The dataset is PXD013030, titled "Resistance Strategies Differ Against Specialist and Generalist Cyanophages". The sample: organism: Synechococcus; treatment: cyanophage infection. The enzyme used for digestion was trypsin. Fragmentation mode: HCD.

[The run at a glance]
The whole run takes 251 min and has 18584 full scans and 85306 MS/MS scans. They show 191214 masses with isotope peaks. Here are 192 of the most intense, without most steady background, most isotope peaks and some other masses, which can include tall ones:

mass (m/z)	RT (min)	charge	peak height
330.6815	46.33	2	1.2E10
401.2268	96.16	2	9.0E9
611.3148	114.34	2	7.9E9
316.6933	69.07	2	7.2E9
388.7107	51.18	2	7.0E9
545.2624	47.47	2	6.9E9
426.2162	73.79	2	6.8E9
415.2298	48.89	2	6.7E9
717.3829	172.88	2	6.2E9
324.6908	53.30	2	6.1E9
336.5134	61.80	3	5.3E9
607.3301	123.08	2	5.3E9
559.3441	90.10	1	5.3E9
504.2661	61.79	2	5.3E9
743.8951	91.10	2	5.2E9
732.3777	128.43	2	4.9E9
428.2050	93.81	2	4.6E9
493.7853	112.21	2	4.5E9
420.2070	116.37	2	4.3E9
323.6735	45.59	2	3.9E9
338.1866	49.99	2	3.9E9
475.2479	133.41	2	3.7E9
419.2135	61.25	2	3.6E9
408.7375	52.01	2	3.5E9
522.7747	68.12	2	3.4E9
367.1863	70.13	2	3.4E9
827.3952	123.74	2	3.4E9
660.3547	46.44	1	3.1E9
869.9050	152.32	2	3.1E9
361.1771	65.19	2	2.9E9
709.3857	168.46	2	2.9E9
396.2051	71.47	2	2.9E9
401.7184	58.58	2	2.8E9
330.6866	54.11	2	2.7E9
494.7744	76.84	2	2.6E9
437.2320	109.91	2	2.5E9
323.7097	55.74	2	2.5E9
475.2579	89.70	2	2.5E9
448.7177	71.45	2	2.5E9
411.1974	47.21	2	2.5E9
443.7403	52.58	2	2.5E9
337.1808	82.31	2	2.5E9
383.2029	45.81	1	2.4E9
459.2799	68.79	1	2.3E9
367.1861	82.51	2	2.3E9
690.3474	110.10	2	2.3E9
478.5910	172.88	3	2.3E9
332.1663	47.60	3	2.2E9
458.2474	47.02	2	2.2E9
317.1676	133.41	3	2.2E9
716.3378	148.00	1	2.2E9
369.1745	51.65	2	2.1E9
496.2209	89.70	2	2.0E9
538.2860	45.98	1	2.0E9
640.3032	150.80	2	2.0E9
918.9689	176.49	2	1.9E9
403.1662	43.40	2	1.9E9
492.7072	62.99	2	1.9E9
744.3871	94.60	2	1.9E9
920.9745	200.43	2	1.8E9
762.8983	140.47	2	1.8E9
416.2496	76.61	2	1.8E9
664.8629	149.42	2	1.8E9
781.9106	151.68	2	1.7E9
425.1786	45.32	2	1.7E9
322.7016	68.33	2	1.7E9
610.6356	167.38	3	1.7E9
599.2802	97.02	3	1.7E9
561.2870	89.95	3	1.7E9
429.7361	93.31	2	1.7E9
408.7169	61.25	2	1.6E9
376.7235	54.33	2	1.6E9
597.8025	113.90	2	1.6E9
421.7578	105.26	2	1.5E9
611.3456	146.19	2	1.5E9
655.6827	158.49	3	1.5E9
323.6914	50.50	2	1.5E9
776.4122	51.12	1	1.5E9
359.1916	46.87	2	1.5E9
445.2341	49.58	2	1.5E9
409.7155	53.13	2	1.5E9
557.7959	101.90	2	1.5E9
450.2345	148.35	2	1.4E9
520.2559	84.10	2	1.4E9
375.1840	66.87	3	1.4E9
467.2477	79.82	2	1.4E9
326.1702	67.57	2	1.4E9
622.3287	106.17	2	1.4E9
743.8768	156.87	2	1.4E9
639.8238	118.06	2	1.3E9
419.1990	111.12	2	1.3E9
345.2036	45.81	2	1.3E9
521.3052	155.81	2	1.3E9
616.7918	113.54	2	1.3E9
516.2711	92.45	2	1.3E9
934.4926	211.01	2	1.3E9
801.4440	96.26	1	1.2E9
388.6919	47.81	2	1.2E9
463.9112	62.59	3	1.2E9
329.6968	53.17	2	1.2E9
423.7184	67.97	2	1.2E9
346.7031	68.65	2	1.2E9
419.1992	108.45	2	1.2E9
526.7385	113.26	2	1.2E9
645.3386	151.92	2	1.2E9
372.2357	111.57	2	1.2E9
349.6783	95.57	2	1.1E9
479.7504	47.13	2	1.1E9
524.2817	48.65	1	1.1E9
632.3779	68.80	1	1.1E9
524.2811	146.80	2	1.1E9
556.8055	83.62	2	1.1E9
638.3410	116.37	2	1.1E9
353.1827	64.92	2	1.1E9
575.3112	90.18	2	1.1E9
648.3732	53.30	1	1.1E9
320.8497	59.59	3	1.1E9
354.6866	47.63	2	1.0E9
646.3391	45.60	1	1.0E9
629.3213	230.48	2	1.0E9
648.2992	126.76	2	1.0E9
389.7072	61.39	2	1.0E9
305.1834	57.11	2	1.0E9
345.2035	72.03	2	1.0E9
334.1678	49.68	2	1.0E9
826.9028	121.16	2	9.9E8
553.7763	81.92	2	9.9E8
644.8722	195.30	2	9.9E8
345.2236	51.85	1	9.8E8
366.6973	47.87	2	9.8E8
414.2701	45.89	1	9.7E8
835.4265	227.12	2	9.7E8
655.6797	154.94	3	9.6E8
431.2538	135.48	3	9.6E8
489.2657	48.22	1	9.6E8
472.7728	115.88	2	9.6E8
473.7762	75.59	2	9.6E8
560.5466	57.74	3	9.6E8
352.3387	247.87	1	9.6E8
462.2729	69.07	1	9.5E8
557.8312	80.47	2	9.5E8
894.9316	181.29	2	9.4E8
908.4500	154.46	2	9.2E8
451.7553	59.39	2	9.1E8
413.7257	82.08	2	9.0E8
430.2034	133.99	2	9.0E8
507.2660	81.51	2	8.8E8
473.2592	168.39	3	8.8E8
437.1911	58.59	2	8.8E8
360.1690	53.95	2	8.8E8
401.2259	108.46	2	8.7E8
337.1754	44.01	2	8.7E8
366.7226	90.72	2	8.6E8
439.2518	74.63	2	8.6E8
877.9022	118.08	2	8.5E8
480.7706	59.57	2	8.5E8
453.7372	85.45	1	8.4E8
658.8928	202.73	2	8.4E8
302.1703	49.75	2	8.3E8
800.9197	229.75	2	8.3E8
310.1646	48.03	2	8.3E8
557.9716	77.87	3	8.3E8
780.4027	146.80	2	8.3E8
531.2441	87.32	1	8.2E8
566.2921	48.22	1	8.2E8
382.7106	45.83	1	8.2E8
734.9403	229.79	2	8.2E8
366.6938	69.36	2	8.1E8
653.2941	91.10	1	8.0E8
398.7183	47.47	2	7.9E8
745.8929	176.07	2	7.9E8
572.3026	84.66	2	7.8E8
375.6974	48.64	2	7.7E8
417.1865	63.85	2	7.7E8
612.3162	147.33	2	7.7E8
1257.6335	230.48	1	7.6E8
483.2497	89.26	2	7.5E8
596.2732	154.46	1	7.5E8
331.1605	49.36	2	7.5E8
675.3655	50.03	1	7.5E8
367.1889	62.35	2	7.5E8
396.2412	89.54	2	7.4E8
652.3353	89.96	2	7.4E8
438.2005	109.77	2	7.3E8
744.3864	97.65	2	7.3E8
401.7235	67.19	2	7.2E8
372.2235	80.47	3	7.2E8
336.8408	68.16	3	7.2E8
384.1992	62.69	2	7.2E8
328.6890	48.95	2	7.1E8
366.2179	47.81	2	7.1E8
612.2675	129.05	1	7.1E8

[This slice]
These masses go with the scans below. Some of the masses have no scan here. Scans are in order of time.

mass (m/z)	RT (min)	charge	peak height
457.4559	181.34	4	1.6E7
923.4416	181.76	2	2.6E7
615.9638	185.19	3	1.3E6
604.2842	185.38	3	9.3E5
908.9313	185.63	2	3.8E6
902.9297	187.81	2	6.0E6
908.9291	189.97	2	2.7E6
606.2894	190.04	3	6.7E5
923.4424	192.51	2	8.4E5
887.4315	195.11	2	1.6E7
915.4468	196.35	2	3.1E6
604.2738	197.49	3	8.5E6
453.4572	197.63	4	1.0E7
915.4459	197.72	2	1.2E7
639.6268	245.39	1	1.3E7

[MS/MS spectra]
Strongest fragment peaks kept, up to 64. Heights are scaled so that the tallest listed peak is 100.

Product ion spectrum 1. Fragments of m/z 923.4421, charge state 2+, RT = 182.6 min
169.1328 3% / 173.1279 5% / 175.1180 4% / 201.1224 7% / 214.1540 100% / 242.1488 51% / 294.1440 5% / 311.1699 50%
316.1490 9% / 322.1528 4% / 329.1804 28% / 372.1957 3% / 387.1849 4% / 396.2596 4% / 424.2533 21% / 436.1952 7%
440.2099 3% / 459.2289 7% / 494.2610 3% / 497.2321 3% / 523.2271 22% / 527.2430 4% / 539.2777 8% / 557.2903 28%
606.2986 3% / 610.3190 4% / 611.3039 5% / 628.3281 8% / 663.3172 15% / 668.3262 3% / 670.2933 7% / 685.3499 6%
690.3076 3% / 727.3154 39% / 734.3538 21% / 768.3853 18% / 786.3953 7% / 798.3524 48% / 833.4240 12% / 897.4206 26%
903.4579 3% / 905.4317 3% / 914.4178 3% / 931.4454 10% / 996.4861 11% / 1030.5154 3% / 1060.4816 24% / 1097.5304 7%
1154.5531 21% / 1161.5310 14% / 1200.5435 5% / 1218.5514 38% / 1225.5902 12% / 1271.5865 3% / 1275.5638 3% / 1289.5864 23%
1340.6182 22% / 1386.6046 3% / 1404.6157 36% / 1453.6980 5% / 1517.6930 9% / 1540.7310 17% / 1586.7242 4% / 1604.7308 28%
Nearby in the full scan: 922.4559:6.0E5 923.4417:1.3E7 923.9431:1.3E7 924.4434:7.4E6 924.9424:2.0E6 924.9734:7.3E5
Plausible peptides:
#1 (+57.02)-ALSIDAGTYVAGFSNM(+15.99)R - unlikely, 35%
#2 something unlisted - likely, 65%
Assigned peaks: 175.1180 [y1], 322.1528 [y2], 436.1952 [y3], 523.2271 [y4], 670.2933 [y5], 727.3154 [y6], 798.3524 [y7], 897.4206 [y8], 1060.4816 [y9], 1161.5310 [y10], 1218.5514 [y11], 1289.5864 [y12], 1404.6157 [y13], 1517.6930 [y14], 1604.7308 [y15], 242.1488 [b2], 329.1804 [b3], 557.2903 [b5], 628.3281 [b6], 685.3499 [b7], 786.3953 [b8], 372.1957 [y3-CH4SO], 459.2289 [y4-CH4SO], 606.2986 [y5-CH4SO], 663.3172 [y6-CH4SO], 734.3538 [y7-CH4SO], 833.4240 [y8-CH4SO], 440.2099 [y8-H2O 2+], 996.4861 [y9-CH4SO], 1097.5304 [y10-CH4SO], 1154.5531 [y11-CH4SO], 1200.5435 [y11-H2O], 1225.5902 [y12-CH4SO], 1271.5865 [y12-H2O], 1340.6182 [y13-CH4SO], 1386.6046 [y13-H2O], 1453.6980 [y14-CH4SO], 1540.7310 [y15-CH4SO], 1586.7242 [y15-H2O], 311.1699 [b3-H2O], 424.2533 [b4-H2O], 539.2777 [b5-H2O], 610.3190 [b6-H2O], 768.3853 [b8-H2O], 931.4454 [b9-H2O], 1030.5154 [b10-H2O], 214.1540 [a2], 173.1279 [LS-CO internal], 201.1224 [LS internal], 316.1490 [SID internal], 387.1849 [SIDA internal]

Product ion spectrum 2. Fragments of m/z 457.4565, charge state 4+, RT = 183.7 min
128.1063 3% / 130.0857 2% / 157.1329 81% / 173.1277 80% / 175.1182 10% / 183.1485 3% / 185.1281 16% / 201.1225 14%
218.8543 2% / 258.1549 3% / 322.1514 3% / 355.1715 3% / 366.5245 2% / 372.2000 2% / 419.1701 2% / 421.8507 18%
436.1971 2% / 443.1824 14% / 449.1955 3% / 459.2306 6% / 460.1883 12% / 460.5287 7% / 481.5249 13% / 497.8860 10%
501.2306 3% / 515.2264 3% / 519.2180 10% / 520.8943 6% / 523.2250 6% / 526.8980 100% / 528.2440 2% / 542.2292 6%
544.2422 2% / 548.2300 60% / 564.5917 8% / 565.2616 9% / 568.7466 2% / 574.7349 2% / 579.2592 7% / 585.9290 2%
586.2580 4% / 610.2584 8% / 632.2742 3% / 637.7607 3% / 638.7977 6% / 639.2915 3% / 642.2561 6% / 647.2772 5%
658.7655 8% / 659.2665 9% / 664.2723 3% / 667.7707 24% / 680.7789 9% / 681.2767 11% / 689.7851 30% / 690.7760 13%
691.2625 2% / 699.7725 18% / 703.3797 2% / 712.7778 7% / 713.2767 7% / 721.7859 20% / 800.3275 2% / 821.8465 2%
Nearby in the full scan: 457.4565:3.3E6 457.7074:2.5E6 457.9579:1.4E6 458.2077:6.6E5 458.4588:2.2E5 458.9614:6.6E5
Plausible peptides:
#1 ALSIDAGTYVAGFSNM(+15.99)R with a potassium ion in place of a proton (+37.956 Da); the site is not settled - unlikely, 25%
#2 something unlisted - likely, 75%
Assigned peaks: 175.1182 [y1], 322.1514 [y2], 436.1971 [y3], 523.2250 [y4], 721.7859 [y13 2+], 821.8465 [y15 2+], 185.1281 [b2], 258.1549 [y2-CH4SO], 372.2000 [y3-CH4SO], 419.1701 [y3-NH3], 459.2306 [y4-CH4SO], 689.7851 [y13-CH4SO 2+], 712.7778 [y13-H2O 2+], 713.2767 [y13-NH3 2+], 157.1329 [a2]

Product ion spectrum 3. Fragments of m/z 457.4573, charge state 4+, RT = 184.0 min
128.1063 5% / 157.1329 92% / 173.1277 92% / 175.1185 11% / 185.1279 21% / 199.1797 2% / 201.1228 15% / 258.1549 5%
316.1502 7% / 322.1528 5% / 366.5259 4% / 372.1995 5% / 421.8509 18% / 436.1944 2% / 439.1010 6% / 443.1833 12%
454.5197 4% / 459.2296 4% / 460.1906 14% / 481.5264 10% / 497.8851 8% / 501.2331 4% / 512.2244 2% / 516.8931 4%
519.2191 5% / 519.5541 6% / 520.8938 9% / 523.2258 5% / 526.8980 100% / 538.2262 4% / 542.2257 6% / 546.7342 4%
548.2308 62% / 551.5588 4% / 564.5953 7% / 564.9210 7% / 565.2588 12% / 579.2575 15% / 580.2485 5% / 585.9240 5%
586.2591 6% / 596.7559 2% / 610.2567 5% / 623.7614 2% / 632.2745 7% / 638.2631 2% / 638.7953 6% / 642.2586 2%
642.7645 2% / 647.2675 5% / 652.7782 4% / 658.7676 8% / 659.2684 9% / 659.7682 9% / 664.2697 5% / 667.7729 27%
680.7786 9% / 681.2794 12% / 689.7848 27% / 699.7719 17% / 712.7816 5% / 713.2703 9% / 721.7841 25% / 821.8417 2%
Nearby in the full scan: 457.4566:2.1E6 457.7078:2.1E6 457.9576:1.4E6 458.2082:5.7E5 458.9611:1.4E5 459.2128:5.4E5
Plausible peptides:
#1 ALSIDAGTYVAGFSNM(+15.99)R plus a potassium ion in place of a proton (+37.956 Da), site not determined - possible, 40%
#2 something unlisted - possible, 60%
Assigned peaks: 175.1185 [y1], 322.1528 [y2], 436.1944 [y3], 523.2258 [y4], 721.7841 [y13 2+], 821.8417 [y15 2+], 185.1279 [b2], 538.2262 [b5], 258.1549 [y2-CH4SO], 372.1995 [y3-CH4SO], 459.2296 [y4-CH4SO], 689.7848 [y13-CH4SO 2+], 712.7816 [y13-H2O 2+], 713.2703 [y13-NH3 2+], 157.1329 [a2]

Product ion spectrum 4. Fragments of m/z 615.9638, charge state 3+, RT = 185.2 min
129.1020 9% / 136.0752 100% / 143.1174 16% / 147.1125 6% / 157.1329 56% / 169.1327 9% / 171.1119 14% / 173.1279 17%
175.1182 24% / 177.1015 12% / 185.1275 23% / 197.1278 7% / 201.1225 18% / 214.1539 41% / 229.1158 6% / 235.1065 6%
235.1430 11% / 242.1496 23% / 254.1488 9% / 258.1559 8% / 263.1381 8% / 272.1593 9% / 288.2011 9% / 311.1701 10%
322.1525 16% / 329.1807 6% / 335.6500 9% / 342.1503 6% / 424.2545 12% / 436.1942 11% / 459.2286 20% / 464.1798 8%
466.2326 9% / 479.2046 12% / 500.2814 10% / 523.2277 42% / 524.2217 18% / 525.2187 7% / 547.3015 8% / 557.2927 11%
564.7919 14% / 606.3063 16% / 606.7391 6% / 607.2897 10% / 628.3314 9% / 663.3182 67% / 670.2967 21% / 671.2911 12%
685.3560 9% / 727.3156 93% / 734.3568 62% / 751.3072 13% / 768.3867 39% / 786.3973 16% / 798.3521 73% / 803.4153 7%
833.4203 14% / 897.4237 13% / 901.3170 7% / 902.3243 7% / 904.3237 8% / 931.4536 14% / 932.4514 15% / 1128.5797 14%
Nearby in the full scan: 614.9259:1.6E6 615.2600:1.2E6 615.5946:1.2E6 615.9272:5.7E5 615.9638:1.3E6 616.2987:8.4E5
Plausible peptides:
#1 (+57.02)-ALSIDAGTYVAGFSNM(+15.99)R - likely, 65%
#2 something unlisted - unlikely, 35%
Assigned peaks: 175.1182 [y1], 322.1525 [y2], 436.1942 [y3], 523.2277 [y4], 670.2967 [y5], 335.6500 [y5 2+], 727.3156 [y6], 798.3521 [y7], 897.4237 [y8], 242.1496 [b2], 329.1807 [b3], 557.2927 [b5], 628.3314 [b6], 685.3560 [b7], 786.3973 [b8], 258.1559 [y2-CH4SO], 459.2286 [y4-CH4SO], 663.3182 [y6-CH4SO], 734.3568 [y7-CH4SO], 833.4203 [y8-CH4SO], 311.1701 [b3-H2O], 424.2545 [b4-H2O], 768.3867 [b8-H2O], 931.4536 [b9-H2O], 214.1539 [a2], 143.1174 [VA-CO internal], 171.1119 [VA internal], 173.1279 [LS-CO internal], 201.1225 [LS internal], 229.1158 [ID internal], 235.1065 [FS internal], 235.1430 [YV-CO internal], 263.1381 [YV internal], 136.0752 [immonium Y], 932.4514 [b9-H2O iso1]

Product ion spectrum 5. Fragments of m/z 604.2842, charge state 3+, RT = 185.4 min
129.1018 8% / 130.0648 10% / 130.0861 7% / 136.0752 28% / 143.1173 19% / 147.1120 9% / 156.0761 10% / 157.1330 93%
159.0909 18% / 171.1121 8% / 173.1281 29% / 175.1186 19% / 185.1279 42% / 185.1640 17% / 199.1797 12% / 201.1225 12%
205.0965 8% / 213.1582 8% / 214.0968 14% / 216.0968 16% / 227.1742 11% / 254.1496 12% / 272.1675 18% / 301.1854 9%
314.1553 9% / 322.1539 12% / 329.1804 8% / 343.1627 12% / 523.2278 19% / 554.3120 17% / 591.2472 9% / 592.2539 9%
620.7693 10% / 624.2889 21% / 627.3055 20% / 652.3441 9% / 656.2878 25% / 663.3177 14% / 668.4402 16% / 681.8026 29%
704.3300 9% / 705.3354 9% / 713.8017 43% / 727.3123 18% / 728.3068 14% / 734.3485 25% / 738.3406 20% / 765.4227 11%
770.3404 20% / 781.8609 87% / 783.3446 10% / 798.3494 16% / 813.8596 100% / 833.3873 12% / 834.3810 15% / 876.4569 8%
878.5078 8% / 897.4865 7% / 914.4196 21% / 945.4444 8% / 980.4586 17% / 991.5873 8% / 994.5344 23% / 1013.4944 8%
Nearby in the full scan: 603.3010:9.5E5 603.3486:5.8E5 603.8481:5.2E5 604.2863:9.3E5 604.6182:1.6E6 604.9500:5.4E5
Plausible peptides: unknown

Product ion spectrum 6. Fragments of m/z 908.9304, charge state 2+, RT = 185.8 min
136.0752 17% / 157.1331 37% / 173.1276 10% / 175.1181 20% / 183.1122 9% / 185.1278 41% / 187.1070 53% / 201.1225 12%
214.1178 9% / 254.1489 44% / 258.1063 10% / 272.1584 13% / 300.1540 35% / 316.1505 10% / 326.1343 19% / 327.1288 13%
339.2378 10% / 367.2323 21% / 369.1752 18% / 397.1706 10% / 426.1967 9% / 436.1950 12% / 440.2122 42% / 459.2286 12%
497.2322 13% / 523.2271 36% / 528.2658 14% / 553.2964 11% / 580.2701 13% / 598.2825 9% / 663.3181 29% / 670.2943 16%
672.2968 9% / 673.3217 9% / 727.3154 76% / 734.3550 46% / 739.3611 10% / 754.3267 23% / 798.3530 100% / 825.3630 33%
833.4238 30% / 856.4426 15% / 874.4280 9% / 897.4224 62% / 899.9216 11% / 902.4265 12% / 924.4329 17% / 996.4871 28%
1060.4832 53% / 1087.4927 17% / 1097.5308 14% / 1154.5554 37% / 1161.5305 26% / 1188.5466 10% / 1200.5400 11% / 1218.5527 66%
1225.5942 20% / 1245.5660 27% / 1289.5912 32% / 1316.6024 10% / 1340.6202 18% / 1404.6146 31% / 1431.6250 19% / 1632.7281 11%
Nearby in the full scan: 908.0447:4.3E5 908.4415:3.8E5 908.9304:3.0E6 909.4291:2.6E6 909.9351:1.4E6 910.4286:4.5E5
Plausible peptides:
#1 ALS(+27.99)IDAGTYVAGFSNM(+15.99)R - unlikely, 35%
#2 something unlisted - likely, 65%
Assigned peaks: 175.1181 [y1], 436.1950 [y3], 523.2271 [y4], 670.2943 [y5], 727.3154 [y6], 798.3530 [y7], 897.4224 [y8], 1060.4832 [y9], 1161.5305 [y10], 1218.5527 [y11], 1289.5912 [y12], 1404.6146 [y13], 1632.7281 [y15], 185.1278 [b2], 300.1540 [b3], 528.2658 [b5], 459.2286 [y4-CH4SO], 663.3181 [y6-CH4SO], 734.3550 [y7-CH4SO], 833.4238 [y8-CH4SO], 440.2122 [y8-H2O 2+], 996.4871 [y9-CH4SO], 1097.5308 [y10-CH4SO], 1154.5554 [y11-CH4SO], 1200.5400 [y11-H2O], 1225.5942 [y12-CH4SO], 1340.6202 [y13-CH4SO], 739.3611 [b8-H2O], 902.4265 [b9-H2O], 157.1331 [a2], 272.1584 [a3], 899.9216 [parent-H2O 2+], 136.0752 [immonium Y]

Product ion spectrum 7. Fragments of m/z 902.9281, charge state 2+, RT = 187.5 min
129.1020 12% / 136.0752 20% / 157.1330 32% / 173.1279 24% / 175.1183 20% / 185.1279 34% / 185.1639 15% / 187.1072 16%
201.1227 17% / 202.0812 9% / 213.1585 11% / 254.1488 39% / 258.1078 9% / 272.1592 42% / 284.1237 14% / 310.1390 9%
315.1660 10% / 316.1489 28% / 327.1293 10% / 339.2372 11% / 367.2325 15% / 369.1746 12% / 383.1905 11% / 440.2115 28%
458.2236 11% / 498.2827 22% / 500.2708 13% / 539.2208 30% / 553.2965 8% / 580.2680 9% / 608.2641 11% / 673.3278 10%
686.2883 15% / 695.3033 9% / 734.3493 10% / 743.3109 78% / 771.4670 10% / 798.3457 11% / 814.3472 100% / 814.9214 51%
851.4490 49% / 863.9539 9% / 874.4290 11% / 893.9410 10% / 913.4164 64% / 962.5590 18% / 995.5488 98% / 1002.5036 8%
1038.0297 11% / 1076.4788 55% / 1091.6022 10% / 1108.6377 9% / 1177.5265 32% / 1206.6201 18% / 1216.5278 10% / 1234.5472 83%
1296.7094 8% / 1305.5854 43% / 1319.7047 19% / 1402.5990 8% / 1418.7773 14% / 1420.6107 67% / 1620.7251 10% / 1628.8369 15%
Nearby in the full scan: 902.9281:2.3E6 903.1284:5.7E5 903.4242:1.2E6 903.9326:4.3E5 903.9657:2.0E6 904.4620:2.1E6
Plausible peptides:
#1 ALSIDAGTYVAGFSNM(+31.99)R - probable, 85%
#2 something unlisted - unlikely, 15%
Assigned peaks: 175.1183 [y1], 539.2208 [y4], 686.2883 [y5], 743.3109 [y6], 814.3472 [y7], 913.4164 [y8], 1076.4788 [y9], 1177.5265 [y10], 1234.5472 [y11], 1305.5854 [y12], 1420.6107 [y13], 1620.7251 [y15], 185.1279 [b2], 272.1592 [b3], 500.2708 [b5], 1216.5278 [y11-H2O], 1402.5990 [y13-H2O], 254.1488 [b3-H2O], 367.2325 [b4-H2O], 553.2965 [b6-H2O], 874.4290 [b9-H2O], 157.1330 [a2], 173.1279 [LS-CO internal], 201.1227 [LS internal], 202.0812 [SN internal], 316.1489 [SID internal], 136.0752 [immonium Y]

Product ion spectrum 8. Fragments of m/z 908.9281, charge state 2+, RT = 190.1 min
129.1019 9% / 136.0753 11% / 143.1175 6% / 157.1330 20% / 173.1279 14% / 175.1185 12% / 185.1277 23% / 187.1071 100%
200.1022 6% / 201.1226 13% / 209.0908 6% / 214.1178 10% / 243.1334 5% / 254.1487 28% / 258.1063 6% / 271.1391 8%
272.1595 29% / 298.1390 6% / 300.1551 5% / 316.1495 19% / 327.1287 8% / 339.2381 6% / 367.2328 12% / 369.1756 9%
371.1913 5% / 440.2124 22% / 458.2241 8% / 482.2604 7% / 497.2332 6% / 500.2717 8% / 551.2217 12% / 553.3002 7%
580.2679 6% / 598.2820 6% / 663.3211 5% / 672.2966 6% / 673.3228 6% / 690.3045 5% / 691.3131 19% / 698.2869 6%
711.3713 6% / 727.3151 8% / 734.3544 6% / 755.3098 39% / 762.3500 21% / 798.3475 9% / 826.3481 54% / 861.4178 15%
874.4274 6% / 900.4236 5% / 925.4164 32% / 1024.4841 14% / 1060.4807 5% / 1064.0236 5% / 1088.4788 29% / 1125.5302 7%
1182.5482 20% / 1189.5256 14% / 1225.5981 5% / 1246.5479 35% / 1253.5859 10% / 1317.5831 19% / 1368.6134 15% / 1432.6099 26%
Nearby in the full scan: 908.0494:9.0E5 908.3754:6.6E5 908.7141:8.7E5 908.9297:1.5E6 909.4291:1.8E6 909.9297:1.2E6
Against scan 7, this peptide measures about 12.00 Da heavier. Shared peaks include that scan's b2, b3, b5 and y1. Shifted by that mass: scan 7's y4 to 551.2217, y5 to 698.2869, y6 to 755.3098, y7 to 826.3481, y8 to 925.4164.
Plausible peptides:
#1 ALSIDAGTYVAGFS(+27.99)NM(+15.99)R - probable, 90%
Assigned peaks: 175.1185 [y1], 551.2217 [y4], 698.2869 [y5], 755.3098 [y6], 826.3481 [y7], 925.4164 [y8], 1088.4788 [y9], 1189.5256 [y10], 1246.5479 [y11], 1317.5831 [y12], 1432.6099 [y13], 185.1277 [b2], 272.1595 [b3], 500.2717 [b5], 691.3131 [y6-CH4SO], 762.3500 [y7-CH4SO], 861.4178 [y8-CH4SO], 1024.4841 [y9-CH4SO], 1125.5302 [y10-CH4SO], 1182.5482 [y11-CH4SO], 1253.5859 [y12-CH4SO], 1368.6134 [y13-CH4SO], 254.1487 [b3-H2O], 367.2328 [b4-H2O], 482.2604 [b5-H2O], 553.3002 [b6-H2O], 711.3713 [b8-H2O], 874.4274 [b9-H2O], 157.1330 [a2], 173.1279 [LS-CO internal], 201.1226 [LS internal], 298.1390 [SID-H2O internal], 300.1551 [IDA internal], 316.1495 [SID internal], 136.0753 [immonium Y]

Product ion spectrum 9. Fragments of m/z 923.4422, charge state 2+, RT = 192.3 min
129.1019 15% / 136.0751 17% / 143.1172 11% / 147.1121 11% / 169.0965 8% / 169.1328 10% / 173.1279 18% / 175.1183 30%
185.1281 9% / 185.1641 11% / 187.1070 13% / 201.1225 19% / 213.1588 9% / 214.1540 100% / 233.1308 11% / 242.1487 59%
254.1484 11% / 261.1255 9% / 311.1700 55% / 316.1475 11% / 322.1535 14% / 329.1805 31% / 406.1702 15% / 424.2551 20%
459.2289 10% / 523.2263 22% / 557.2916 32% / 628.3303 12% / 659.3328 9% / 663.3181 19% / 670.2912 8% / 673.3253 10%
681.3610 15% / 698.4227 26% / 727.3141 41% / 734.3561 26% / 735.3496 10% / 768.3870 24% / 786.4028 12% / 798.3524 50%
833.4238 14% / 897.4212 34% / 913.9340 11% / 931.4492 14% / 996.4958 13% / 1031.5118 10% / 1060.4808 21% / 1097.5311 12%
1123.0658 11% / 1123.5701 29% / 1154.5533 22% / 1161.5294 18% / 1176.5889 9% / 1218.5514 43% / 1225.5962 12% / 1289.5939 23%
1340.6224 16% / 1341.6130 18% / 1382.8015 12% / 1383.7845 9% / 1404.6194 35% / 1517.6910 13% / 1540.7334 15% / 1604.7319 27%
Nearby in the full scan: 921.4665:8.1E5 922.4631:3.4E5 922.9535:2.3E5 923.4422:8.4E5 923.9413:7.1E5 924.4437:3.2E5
Relative to scan 8, the neutral mass is about 29.03 Da heavier. Shared peaks include scan 8's y1. Shifted by that mass: that scan's y5 to 727.3141 (y6 here), y10 to 1218.5514 (y11 here).
Plausible peptides:
#1 (+57.02)-ALSIDAGTYVAGFSNM(+15.99)R - likely, 70%
#2 something unlisted - unlikely, 30%
Assigned peaks: 175.1183 [y1], 322.1535 [y2], 523.2263 [y4], 670.2912 [y5], 727.3141 [y6], 798.3524 [y7], 897.4212 [y8], 1060.4808 [y9], 1161.5294 [y10], 1218.5514 [y11], 1289.5939 [y12], 1404.6194 [y13], 1517.6910 [y14], 1604.7319 [y15], 242.1487 [b2], 329.1805 [b3], 557.2916 [b5], 628.3303 [b6], 786.4028 [b8], 1176.5889 [b12], 459.2289 [y4-CH4SO], 663.3181 [y6-CH4SO], 734.3561 [y7-CH4SO], 833.4238 [y8-CH4SO], 1097.5311 [y10-CH4SO], 1154.5533 [y11-CH4SO], 1225.5962 [y12-CH4SO], 1340.6224 [y13-CH4SO], 1540.7334 [y15-CH4SO], 311.1700 [b3-H2O], 424.2551 [b4-H2O], 768.3870 [b8-H2O], 931.4492 [b9-H2O], 214.1540 [a2], 173.1279 [LS-CO internal], 201.1225 [LS internal], 316.1475 [SID internal], 406.1702 [GFSN internal], 136.0751 [immonium Y]

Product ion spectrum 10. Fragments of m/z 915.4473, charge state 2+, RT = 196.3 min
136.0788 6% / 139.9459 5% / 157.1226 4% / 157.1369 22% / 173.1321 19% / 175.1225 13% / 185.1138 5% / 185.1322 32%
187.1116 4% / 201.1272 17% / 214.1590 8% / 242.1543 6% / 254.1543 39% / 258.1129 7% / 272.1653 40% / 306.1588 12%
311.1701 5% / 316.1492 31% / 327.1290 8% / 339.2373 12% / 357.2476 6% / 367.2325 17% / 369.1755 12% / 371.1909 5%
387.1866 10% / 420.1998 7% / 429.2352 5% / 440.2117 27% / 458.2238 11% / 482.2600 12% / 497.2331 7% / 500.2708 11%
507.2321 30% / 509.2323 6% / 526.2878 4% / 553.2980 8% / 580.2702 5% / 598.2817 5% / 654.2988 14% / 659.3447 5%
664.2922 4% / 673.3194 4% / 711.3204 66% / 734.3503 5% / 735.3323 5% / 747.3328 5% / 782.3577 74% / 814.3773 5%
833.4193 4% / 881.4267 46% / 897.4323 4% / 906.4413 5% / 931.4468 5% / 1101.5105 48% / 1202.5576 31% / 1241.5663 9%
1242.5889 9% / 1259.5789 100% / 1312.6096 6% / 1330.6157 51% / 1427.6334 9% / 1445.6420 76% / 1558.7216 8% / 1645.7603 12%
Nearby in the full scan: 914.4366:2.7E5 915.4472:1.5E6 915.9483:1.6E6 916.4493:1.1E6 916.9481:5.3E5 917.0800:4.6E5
Plausible peptides: no reliable match

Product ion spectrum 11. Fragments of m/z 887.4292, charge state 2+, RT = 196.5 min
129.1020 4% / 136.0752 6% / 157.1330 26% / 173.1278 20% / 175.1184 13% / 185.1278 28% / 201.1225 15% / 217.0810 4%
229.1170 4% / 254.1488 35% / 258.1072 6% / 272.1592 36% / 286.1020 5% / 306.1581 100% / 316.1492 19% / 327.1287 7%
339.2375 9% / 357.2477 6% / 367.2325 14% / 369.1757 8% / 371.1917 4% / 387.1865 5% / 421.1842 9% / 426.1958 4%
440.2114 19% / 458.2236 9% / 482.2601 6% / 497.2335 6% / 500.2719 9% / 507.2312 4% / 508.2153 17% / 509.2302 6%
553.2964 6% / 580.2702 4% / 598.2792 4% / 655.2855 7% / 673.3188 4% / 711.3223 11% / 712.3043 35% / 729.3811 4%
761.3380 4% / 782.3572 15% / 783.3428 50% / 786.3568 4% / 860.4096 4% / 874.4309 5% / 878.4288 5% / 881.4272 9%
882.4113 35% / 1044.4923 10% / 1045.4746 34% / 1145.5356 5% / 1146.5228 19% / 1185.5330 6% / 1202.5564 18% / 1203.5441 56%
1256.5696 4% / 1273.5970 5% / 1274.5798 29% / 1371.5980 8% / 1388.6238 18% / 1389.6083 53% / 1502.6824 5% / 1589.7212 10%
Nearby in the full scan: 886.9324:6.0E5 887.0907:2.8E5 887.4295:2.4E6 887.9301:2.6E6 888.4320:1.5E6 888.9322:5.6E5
Against scan 7, this peptide measures about 31.00 Da lighter. The peaks in common include that scan's b2, b3, b5 and y1. Moved by the same mass: scan 7's y4 to 508.2153, y5 to 655.2855, y6 to 712.3043, y7 to 783.3428, y8 to 882.4113.
Plausible peptides:
#1 ALSIDAGTYVAGFSN(+0.98)MR - confident, 99%
Assigned peaks: 175.1184 [y1], 306.1581 [y2], 421.1842 [y3], 508.2153 [y4], 655.2855 [y5], 712.3043 [y6], 783.3428 [y7], 882.4113 [y8], 1045.4746 [y9], 1146.5228 [y10], 1203.5441 [y11], 1274.5798 [y12], 1389.6083 [y13], 1502.6824 [y14], 1589.7212 [y15], 185.1278 [b2], 272.1592 [b3], 500.2719 [b5], 729.3811 [b8], 1185.5330 [y11-H2O], 1256.5696 [y12-H2O], 1371.5980 [y13-H2O], 786.3568 [y15-H2O 2+], 254.1488 [b3-H2O], 367.2325 [b4-H2O], 482.2601 [b5-H2O], 553.2964 [b6-H2O], 874.4309 [b9-H2O], 157.1330 [a2], 173.1278 [LS-CO internal], 201.1225 [LS internal], 229.1170 [ID internal], 316.1492 [SID internal], 387.1865 [SIDA internal], 136.0752 [immonium Y]

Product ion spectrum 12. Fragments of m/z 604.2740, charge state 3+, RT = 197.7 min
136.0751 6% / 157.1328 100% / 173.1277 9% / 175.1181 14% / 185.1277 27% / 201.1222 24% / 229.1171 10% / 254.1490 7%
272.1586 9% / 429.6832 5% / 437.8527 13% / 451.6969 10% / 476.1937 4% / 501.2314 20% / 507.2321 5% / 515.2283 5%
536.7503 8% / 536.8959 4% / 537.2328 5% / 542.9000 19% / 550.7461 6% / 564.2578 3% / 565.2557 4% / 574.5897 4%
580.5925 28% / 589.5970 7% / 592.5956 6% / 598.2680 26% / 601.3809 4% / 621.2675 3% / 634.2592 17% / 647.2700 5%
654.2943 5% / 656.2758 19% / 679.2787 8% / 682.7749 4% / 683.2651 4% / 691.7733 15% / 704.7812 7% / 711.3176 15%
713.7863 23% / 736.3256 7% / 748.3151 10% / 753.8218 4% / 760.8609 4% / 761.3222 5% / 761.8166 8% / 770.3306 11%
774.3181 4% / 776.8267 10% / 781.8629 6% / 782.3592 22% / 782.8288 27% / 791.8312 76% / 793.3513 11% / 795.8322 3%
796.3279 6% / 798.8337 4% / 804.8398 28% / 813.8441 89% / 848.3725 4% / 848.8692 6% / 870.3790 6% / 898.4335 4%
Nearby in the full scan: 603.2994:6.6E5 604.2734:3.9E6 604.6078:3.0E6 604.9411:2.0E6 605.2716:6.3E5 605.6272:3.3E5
Against scan 7, the neutral mass is about 5.96 Da heavier. Recurring here: that scan's b2, b3 and y1.
Plausible peptides:
#1 ALSIDAGTYVAGFSNMR with a calcium ion in place of two protons (+37.947 Da) (unlocalised) - probable, 90%
Assigned peaks: 175.1181 [y1], 507.2321 [y4], 654.2943 [y5], 711.3176 [y6], 782.3592 [y7], 713.7863 [y13 2+], 770.3306 [y14 2+], 813.8441 [y15 2+], 542.9000 [y15 3+], 870.3790 [y16 2+], 580.5925 [y16 3+], 185.1277 [b2], 272.1586 [b3], 704.7812 [y13-H2O 2+], 761.3222 [y14-H2O 2+], 761.8166 [y14-NH3 2+], 804.8398 [y15-H2O 2+], 254.1490 [b3-H2O], 157.1328 [a2], 598.2680 [parent-H2O 3+], 173.1277 [LS-CO internal], 201.1222 [LS internal], 136.0751 [immonium Y]

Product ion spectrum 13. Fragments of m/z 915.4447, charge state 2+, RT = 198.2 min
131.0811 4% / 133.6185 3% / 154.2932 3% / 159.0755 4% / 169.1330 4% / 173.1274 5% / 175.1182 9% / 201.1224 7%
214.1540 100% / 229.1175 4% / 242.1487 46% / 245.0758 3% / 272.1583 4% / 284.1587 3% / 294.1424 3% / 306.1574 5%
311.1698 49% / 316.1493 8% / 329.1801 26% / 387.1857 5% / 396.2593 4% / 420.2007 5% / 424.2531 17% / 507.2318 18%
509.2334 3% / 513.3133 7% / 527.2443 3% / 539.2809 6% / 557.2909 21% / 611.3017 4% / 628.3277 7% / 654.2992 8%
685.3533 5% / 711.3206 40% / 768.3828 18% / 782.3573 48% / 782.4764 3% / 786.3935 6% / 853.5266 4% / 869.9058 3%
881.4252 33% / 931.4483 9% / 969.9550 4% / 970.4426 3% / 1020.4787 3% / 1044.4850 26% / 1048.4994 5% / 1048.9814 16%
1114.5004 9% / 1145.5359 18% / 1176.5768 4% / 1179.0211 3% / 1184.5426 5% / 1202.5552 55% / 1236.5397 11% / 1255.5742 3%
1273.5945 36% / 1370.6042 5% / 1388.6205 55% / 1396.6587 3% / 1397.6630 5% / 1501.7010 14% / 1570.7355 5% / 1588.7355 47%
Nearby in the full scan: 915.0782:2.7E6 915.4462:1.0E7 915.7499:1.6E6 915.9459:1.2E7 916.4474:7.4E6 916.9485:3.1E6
Relative to scan 12, this peptide measures about 19.07 Da heavier. The peaks in common include that scan's y1, y4, y5, y6 and y7.
Plausible peptides:
#1 (+57.02)-ALSIDAGTYVAGFSNMR - possible, 60%
#2 something unlisted - possible, 40%
Assigned peaks: 175.1182 [y1], 306.1574 [y2], 420.2007 [y3], 507.2318 [y4], 654.2992 [y5], 711.3206 [y6], 782.3573 [y7], 881.4252 [y8], 1044.4850 [y9], 1145.5359 [y10], 1202.5552 [y11], 1273.5945 [y12], 1388.6205 [y13], 1501.7010 [y14], 1588.7355 [y15], 242.1487 [b2], 329.1801 [b3], 557.2909 [b5], 628.3277 [b6], 685.3533 [b7], 786.3935 [b8], 1176.5768 [b12], 1184.5426 [y11-H2O], 1255.5742 [y12-H2O], 1370.6042 [y13-H2O], 1570.7355 [y15-H2O], 311.1698 [b3-H2O], 424.2531 [b4-H2O], 539.2809 [b5-H2O], 768.3828 [b8-H2O], 931.4483 [b9-H2O], 214.1540 [a2], 131.0811 [GT-CO internal], 159.0755 [GT internal], 173.1274 [LS-CO internal], 201.1224 [LS internal], 229.1175 [ID internal], 316.1493 [SID internal], 387.1857 [SIDA internal]

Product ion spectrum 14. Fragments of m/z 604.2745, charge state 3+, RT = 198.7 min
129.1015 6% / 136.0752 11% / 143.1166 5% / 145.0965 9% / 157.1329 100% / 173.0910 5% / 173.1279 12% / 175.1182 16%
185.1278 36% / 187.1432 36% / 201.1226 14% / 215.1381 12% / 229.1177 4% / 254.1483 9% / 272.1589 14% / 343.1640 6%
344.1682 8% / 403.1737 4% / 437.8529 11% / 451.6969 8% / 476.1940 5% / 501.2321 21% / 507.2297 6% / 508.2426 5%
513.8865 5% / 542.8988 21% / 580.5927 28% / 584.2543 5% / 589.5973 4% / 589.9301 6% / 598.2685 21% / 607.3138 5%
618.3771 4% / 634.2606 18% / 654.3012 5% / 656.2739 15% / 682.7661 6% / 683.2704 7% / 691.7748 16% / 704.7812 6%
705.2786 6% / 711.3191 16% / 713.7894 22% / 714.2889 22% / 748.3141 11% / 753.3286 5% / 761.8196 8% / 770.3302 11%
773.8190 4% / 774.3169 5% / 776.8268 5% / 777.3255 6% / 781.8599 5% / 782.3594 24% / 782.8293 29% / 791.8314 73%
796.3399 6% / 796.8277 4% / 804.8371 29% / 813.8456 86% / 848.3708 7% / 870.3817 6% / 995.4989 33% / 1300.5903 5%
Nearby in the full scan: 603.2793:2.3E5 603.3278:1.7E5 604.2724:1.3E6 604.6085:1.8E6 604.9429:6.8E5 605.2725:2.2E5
The same precursor as scan 12. Shared peaks include that scan's y6, y7, y13 2+, y14 2+, y15 2+, y15 3+, y16 2+ and y16 3+.
Plausible peptides:
#1 ALSIDAGTYVAGFSNMR and a calcium ion in place of two protons (+37.947 Da), position not fixed by the fragments - probable, 90%
Assigned peaks: 175.1182 [y1], 507.2297 [y4], 654.3012 [y5], 711.3191 [y6], 782.3594 [y7], 713.7894 [y13 2+], 770.3302 [y14 2+], 513.8865 [y14 3+], 813.8456 [y15 2+], 542.8988 [y15 3+], 870.3817 [y16 2+], 580.5927 [y16 3+], 185.1278 [b2], 272.1589 [b3], 403.1737 [y3-NH3], 704.7812 [y13-H2O 2+], 705.2786 [y13-NH3 2+], 761.8196 [y14-NH3 2+], 804.8371 [y15-H2O 2+], 254.1483 [b3-H2O], 157.1329 [a2], 598.2685 [parent-H2O 3+], 173.1279 [LS-CO internal], 201.1226 [LS internal], 136.0752 [immonium Y], 714.2889 [y13 2+ iso1]

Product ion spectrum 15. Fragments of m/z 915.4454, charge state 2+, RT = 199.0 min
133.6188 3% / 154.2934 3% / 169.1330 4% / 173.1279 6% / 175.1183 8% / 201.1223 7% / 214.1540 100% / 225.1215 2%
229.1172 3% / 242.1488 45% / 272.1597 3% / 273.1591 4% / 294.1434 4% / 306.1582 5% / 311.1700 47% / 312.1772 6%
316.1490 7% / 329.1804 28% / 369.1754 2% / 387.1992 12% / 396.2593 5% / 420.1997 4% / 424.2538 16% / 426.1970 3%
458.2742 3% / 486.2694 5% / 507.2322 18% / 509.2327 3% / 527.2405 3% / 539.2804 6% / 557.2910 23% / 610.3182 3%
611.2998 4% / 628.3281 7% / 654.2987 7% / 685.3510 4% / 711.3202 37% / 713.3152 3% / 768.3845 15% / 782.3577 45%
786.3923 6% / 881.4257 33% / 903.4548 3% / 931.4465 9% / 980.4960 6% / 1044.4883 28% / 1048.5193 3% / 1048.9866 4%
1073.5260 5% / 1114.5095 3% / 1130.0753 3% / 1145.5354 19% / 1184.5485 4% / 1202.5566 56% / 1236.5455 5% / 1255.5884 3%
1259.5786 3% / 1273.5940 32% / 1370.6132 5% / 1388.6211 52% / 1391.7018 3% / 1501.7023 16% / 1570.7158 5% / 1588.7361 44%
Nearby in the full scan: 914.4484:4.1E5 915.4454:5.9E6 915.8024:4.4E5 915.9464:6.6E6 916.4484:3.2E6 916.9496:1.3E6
Plausible peptides:
#1 (+57.02)-ALSIDAGTYVAGFSNMR - possible, 45%
#2 something unlisted - possible, 55%
Assigned peaks: 175.1183 [y1], 306.1582 [y2], 420.1997 [y3], 507.2322 [y4], 654.2987 [y5], 711.3202 [y6], 782.3577 [y7], 881.4257 [y8], 1044.4883 [y9], 1145.5354 [y10], 1202.5566 [y11], 1273.5940 [y12], 1388.6211 [y13], 1501.7023 [y14], 1588.7361 [y15], 242.1488 [b2], 329.1804 [b3], 557.2910 [b5], 628.3281 [b6], 685.3510 [b7], 786.3923 [b8], 1048.5193 [b10], 1184.5485 [y11-H2O], 1255.5884 [y12-H2O], 1370.6132 [y13-H2O], 1570.7158 [y15-H2O], 311.1700 [b3-H2O], 424.2538 [b4-H2O], 539.2804 [b5-H2O], 610.3182 [b6-H2O], 768.3845 [b8-H2O], 931.4465 [b9-H2O], 214.1540 [a2], 173.1279 [LS-CO internal], 201.1223 [LS internal], 229.1172 [ID internal], 316.1490 [SID internal]

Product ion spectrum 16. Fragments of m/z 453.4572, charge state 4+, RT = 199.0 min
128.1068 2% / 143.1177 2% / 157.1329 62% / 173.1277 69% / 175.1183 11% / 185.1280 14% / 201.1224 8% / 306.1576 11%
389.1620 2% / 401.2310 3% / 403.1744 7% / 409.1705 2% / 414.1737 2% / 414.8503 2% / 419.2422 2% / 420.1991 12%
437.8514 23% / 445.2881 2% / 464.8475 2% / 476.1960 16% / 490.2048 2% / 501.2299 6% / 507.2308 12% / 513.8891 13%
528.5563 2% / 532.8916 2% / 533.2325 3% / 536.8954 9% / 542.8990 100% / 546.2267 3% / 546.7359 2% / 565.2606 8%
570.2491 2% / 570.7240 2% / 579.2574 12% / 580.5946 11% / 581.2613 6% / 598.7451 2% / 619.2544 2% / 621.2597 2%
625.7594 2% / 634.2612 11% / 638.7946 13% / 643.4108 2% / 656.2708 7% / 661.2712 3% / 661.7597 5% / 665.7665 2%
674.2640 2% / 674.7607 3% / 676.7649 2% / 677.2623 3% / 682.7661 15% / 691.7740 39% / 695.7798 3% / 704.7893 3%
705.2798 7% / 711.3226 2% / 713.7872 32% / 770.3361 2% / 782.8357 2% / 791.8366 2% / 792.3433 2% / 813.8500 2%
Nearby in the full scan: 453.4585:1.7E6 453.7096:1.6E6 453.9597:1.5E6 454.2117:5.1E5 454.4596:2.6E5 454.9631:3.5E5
Same neutral mass as scan 12, in a different charge state. Recurring here: scan 12's b2, y1, y4, y6, y13 2+, y14 2+ and y15 2+.
Plausible peptides:
#1 ALSIDAGTYVAGFSNMR + a calcium ion in place of two protons (+37.947 Da) (site open) - probable, 90%
Assigned peaks: 175.1183 [y1], 306.1576 [y2], 420.1991 [y3], 507.2308 [y4], 711.3226 [y6], 713.7872 [y13 2+], 770.3361 [y14 2+], 813.8500 [y15 2+], 185.1280 [b2], 403.1744 [y3-NH3], 490.2048 [y4-NH3], 704.7893 [y13-H2O 2+], 705.2798 [y13-NH3 2+], 157.1329 [a2]

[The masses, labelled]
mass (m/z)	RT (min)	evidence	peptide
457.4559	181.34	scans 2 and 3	ALSIDAGTYVAGFSNM(+15.99)R with a potassium ion in place of a proton (+37.956 Da); the site is not settled (only a guess)
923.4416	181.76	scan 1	(+57.02)-ALSIDAGTYVAGFSNM(+15.99)R (only a guess)
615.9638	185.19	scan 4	(+57.02)-ALSIDAGTYVAGFSNM(+15.99)R (uncertain)
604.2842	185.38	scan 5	unassigned
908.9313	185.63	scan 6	ALS(+27.99)IDAGTYVAGFSNM(+15.99)R (only a guess)
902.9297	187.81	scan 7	ALSIDAGTYVAGFSNM(+31.99)R
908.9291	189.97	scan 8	ALSIDAGTYVAGFS(+27.99)NM(+15.99)R
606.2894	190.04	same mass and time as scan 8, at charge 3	ALSIDAGTYVAGFS(+27.99)NM(+15.99)R
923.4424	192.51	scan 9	(+57.02)-ALSIDAGTYVAGFSNM(+15.99)R (uncertain)
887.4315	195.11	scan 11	ALSIDAGTYVAGFSN(+0.98)MR
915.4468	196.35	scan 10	unassigned
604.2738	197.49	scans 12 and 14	ALSIDAGTYVAGFSNMR, carrying a calcium ion in place of two protons (+37.947 Da) at an undetermined site
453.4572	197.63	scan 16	ALSIDAGTYVAGFSNMR and a calcium ion in place of two protons (+37.947 Da), position not fixed by the fragments
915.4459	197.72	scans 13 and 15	(+57.02)-ALSIDAGTYVAGFSNMR (uncertain)
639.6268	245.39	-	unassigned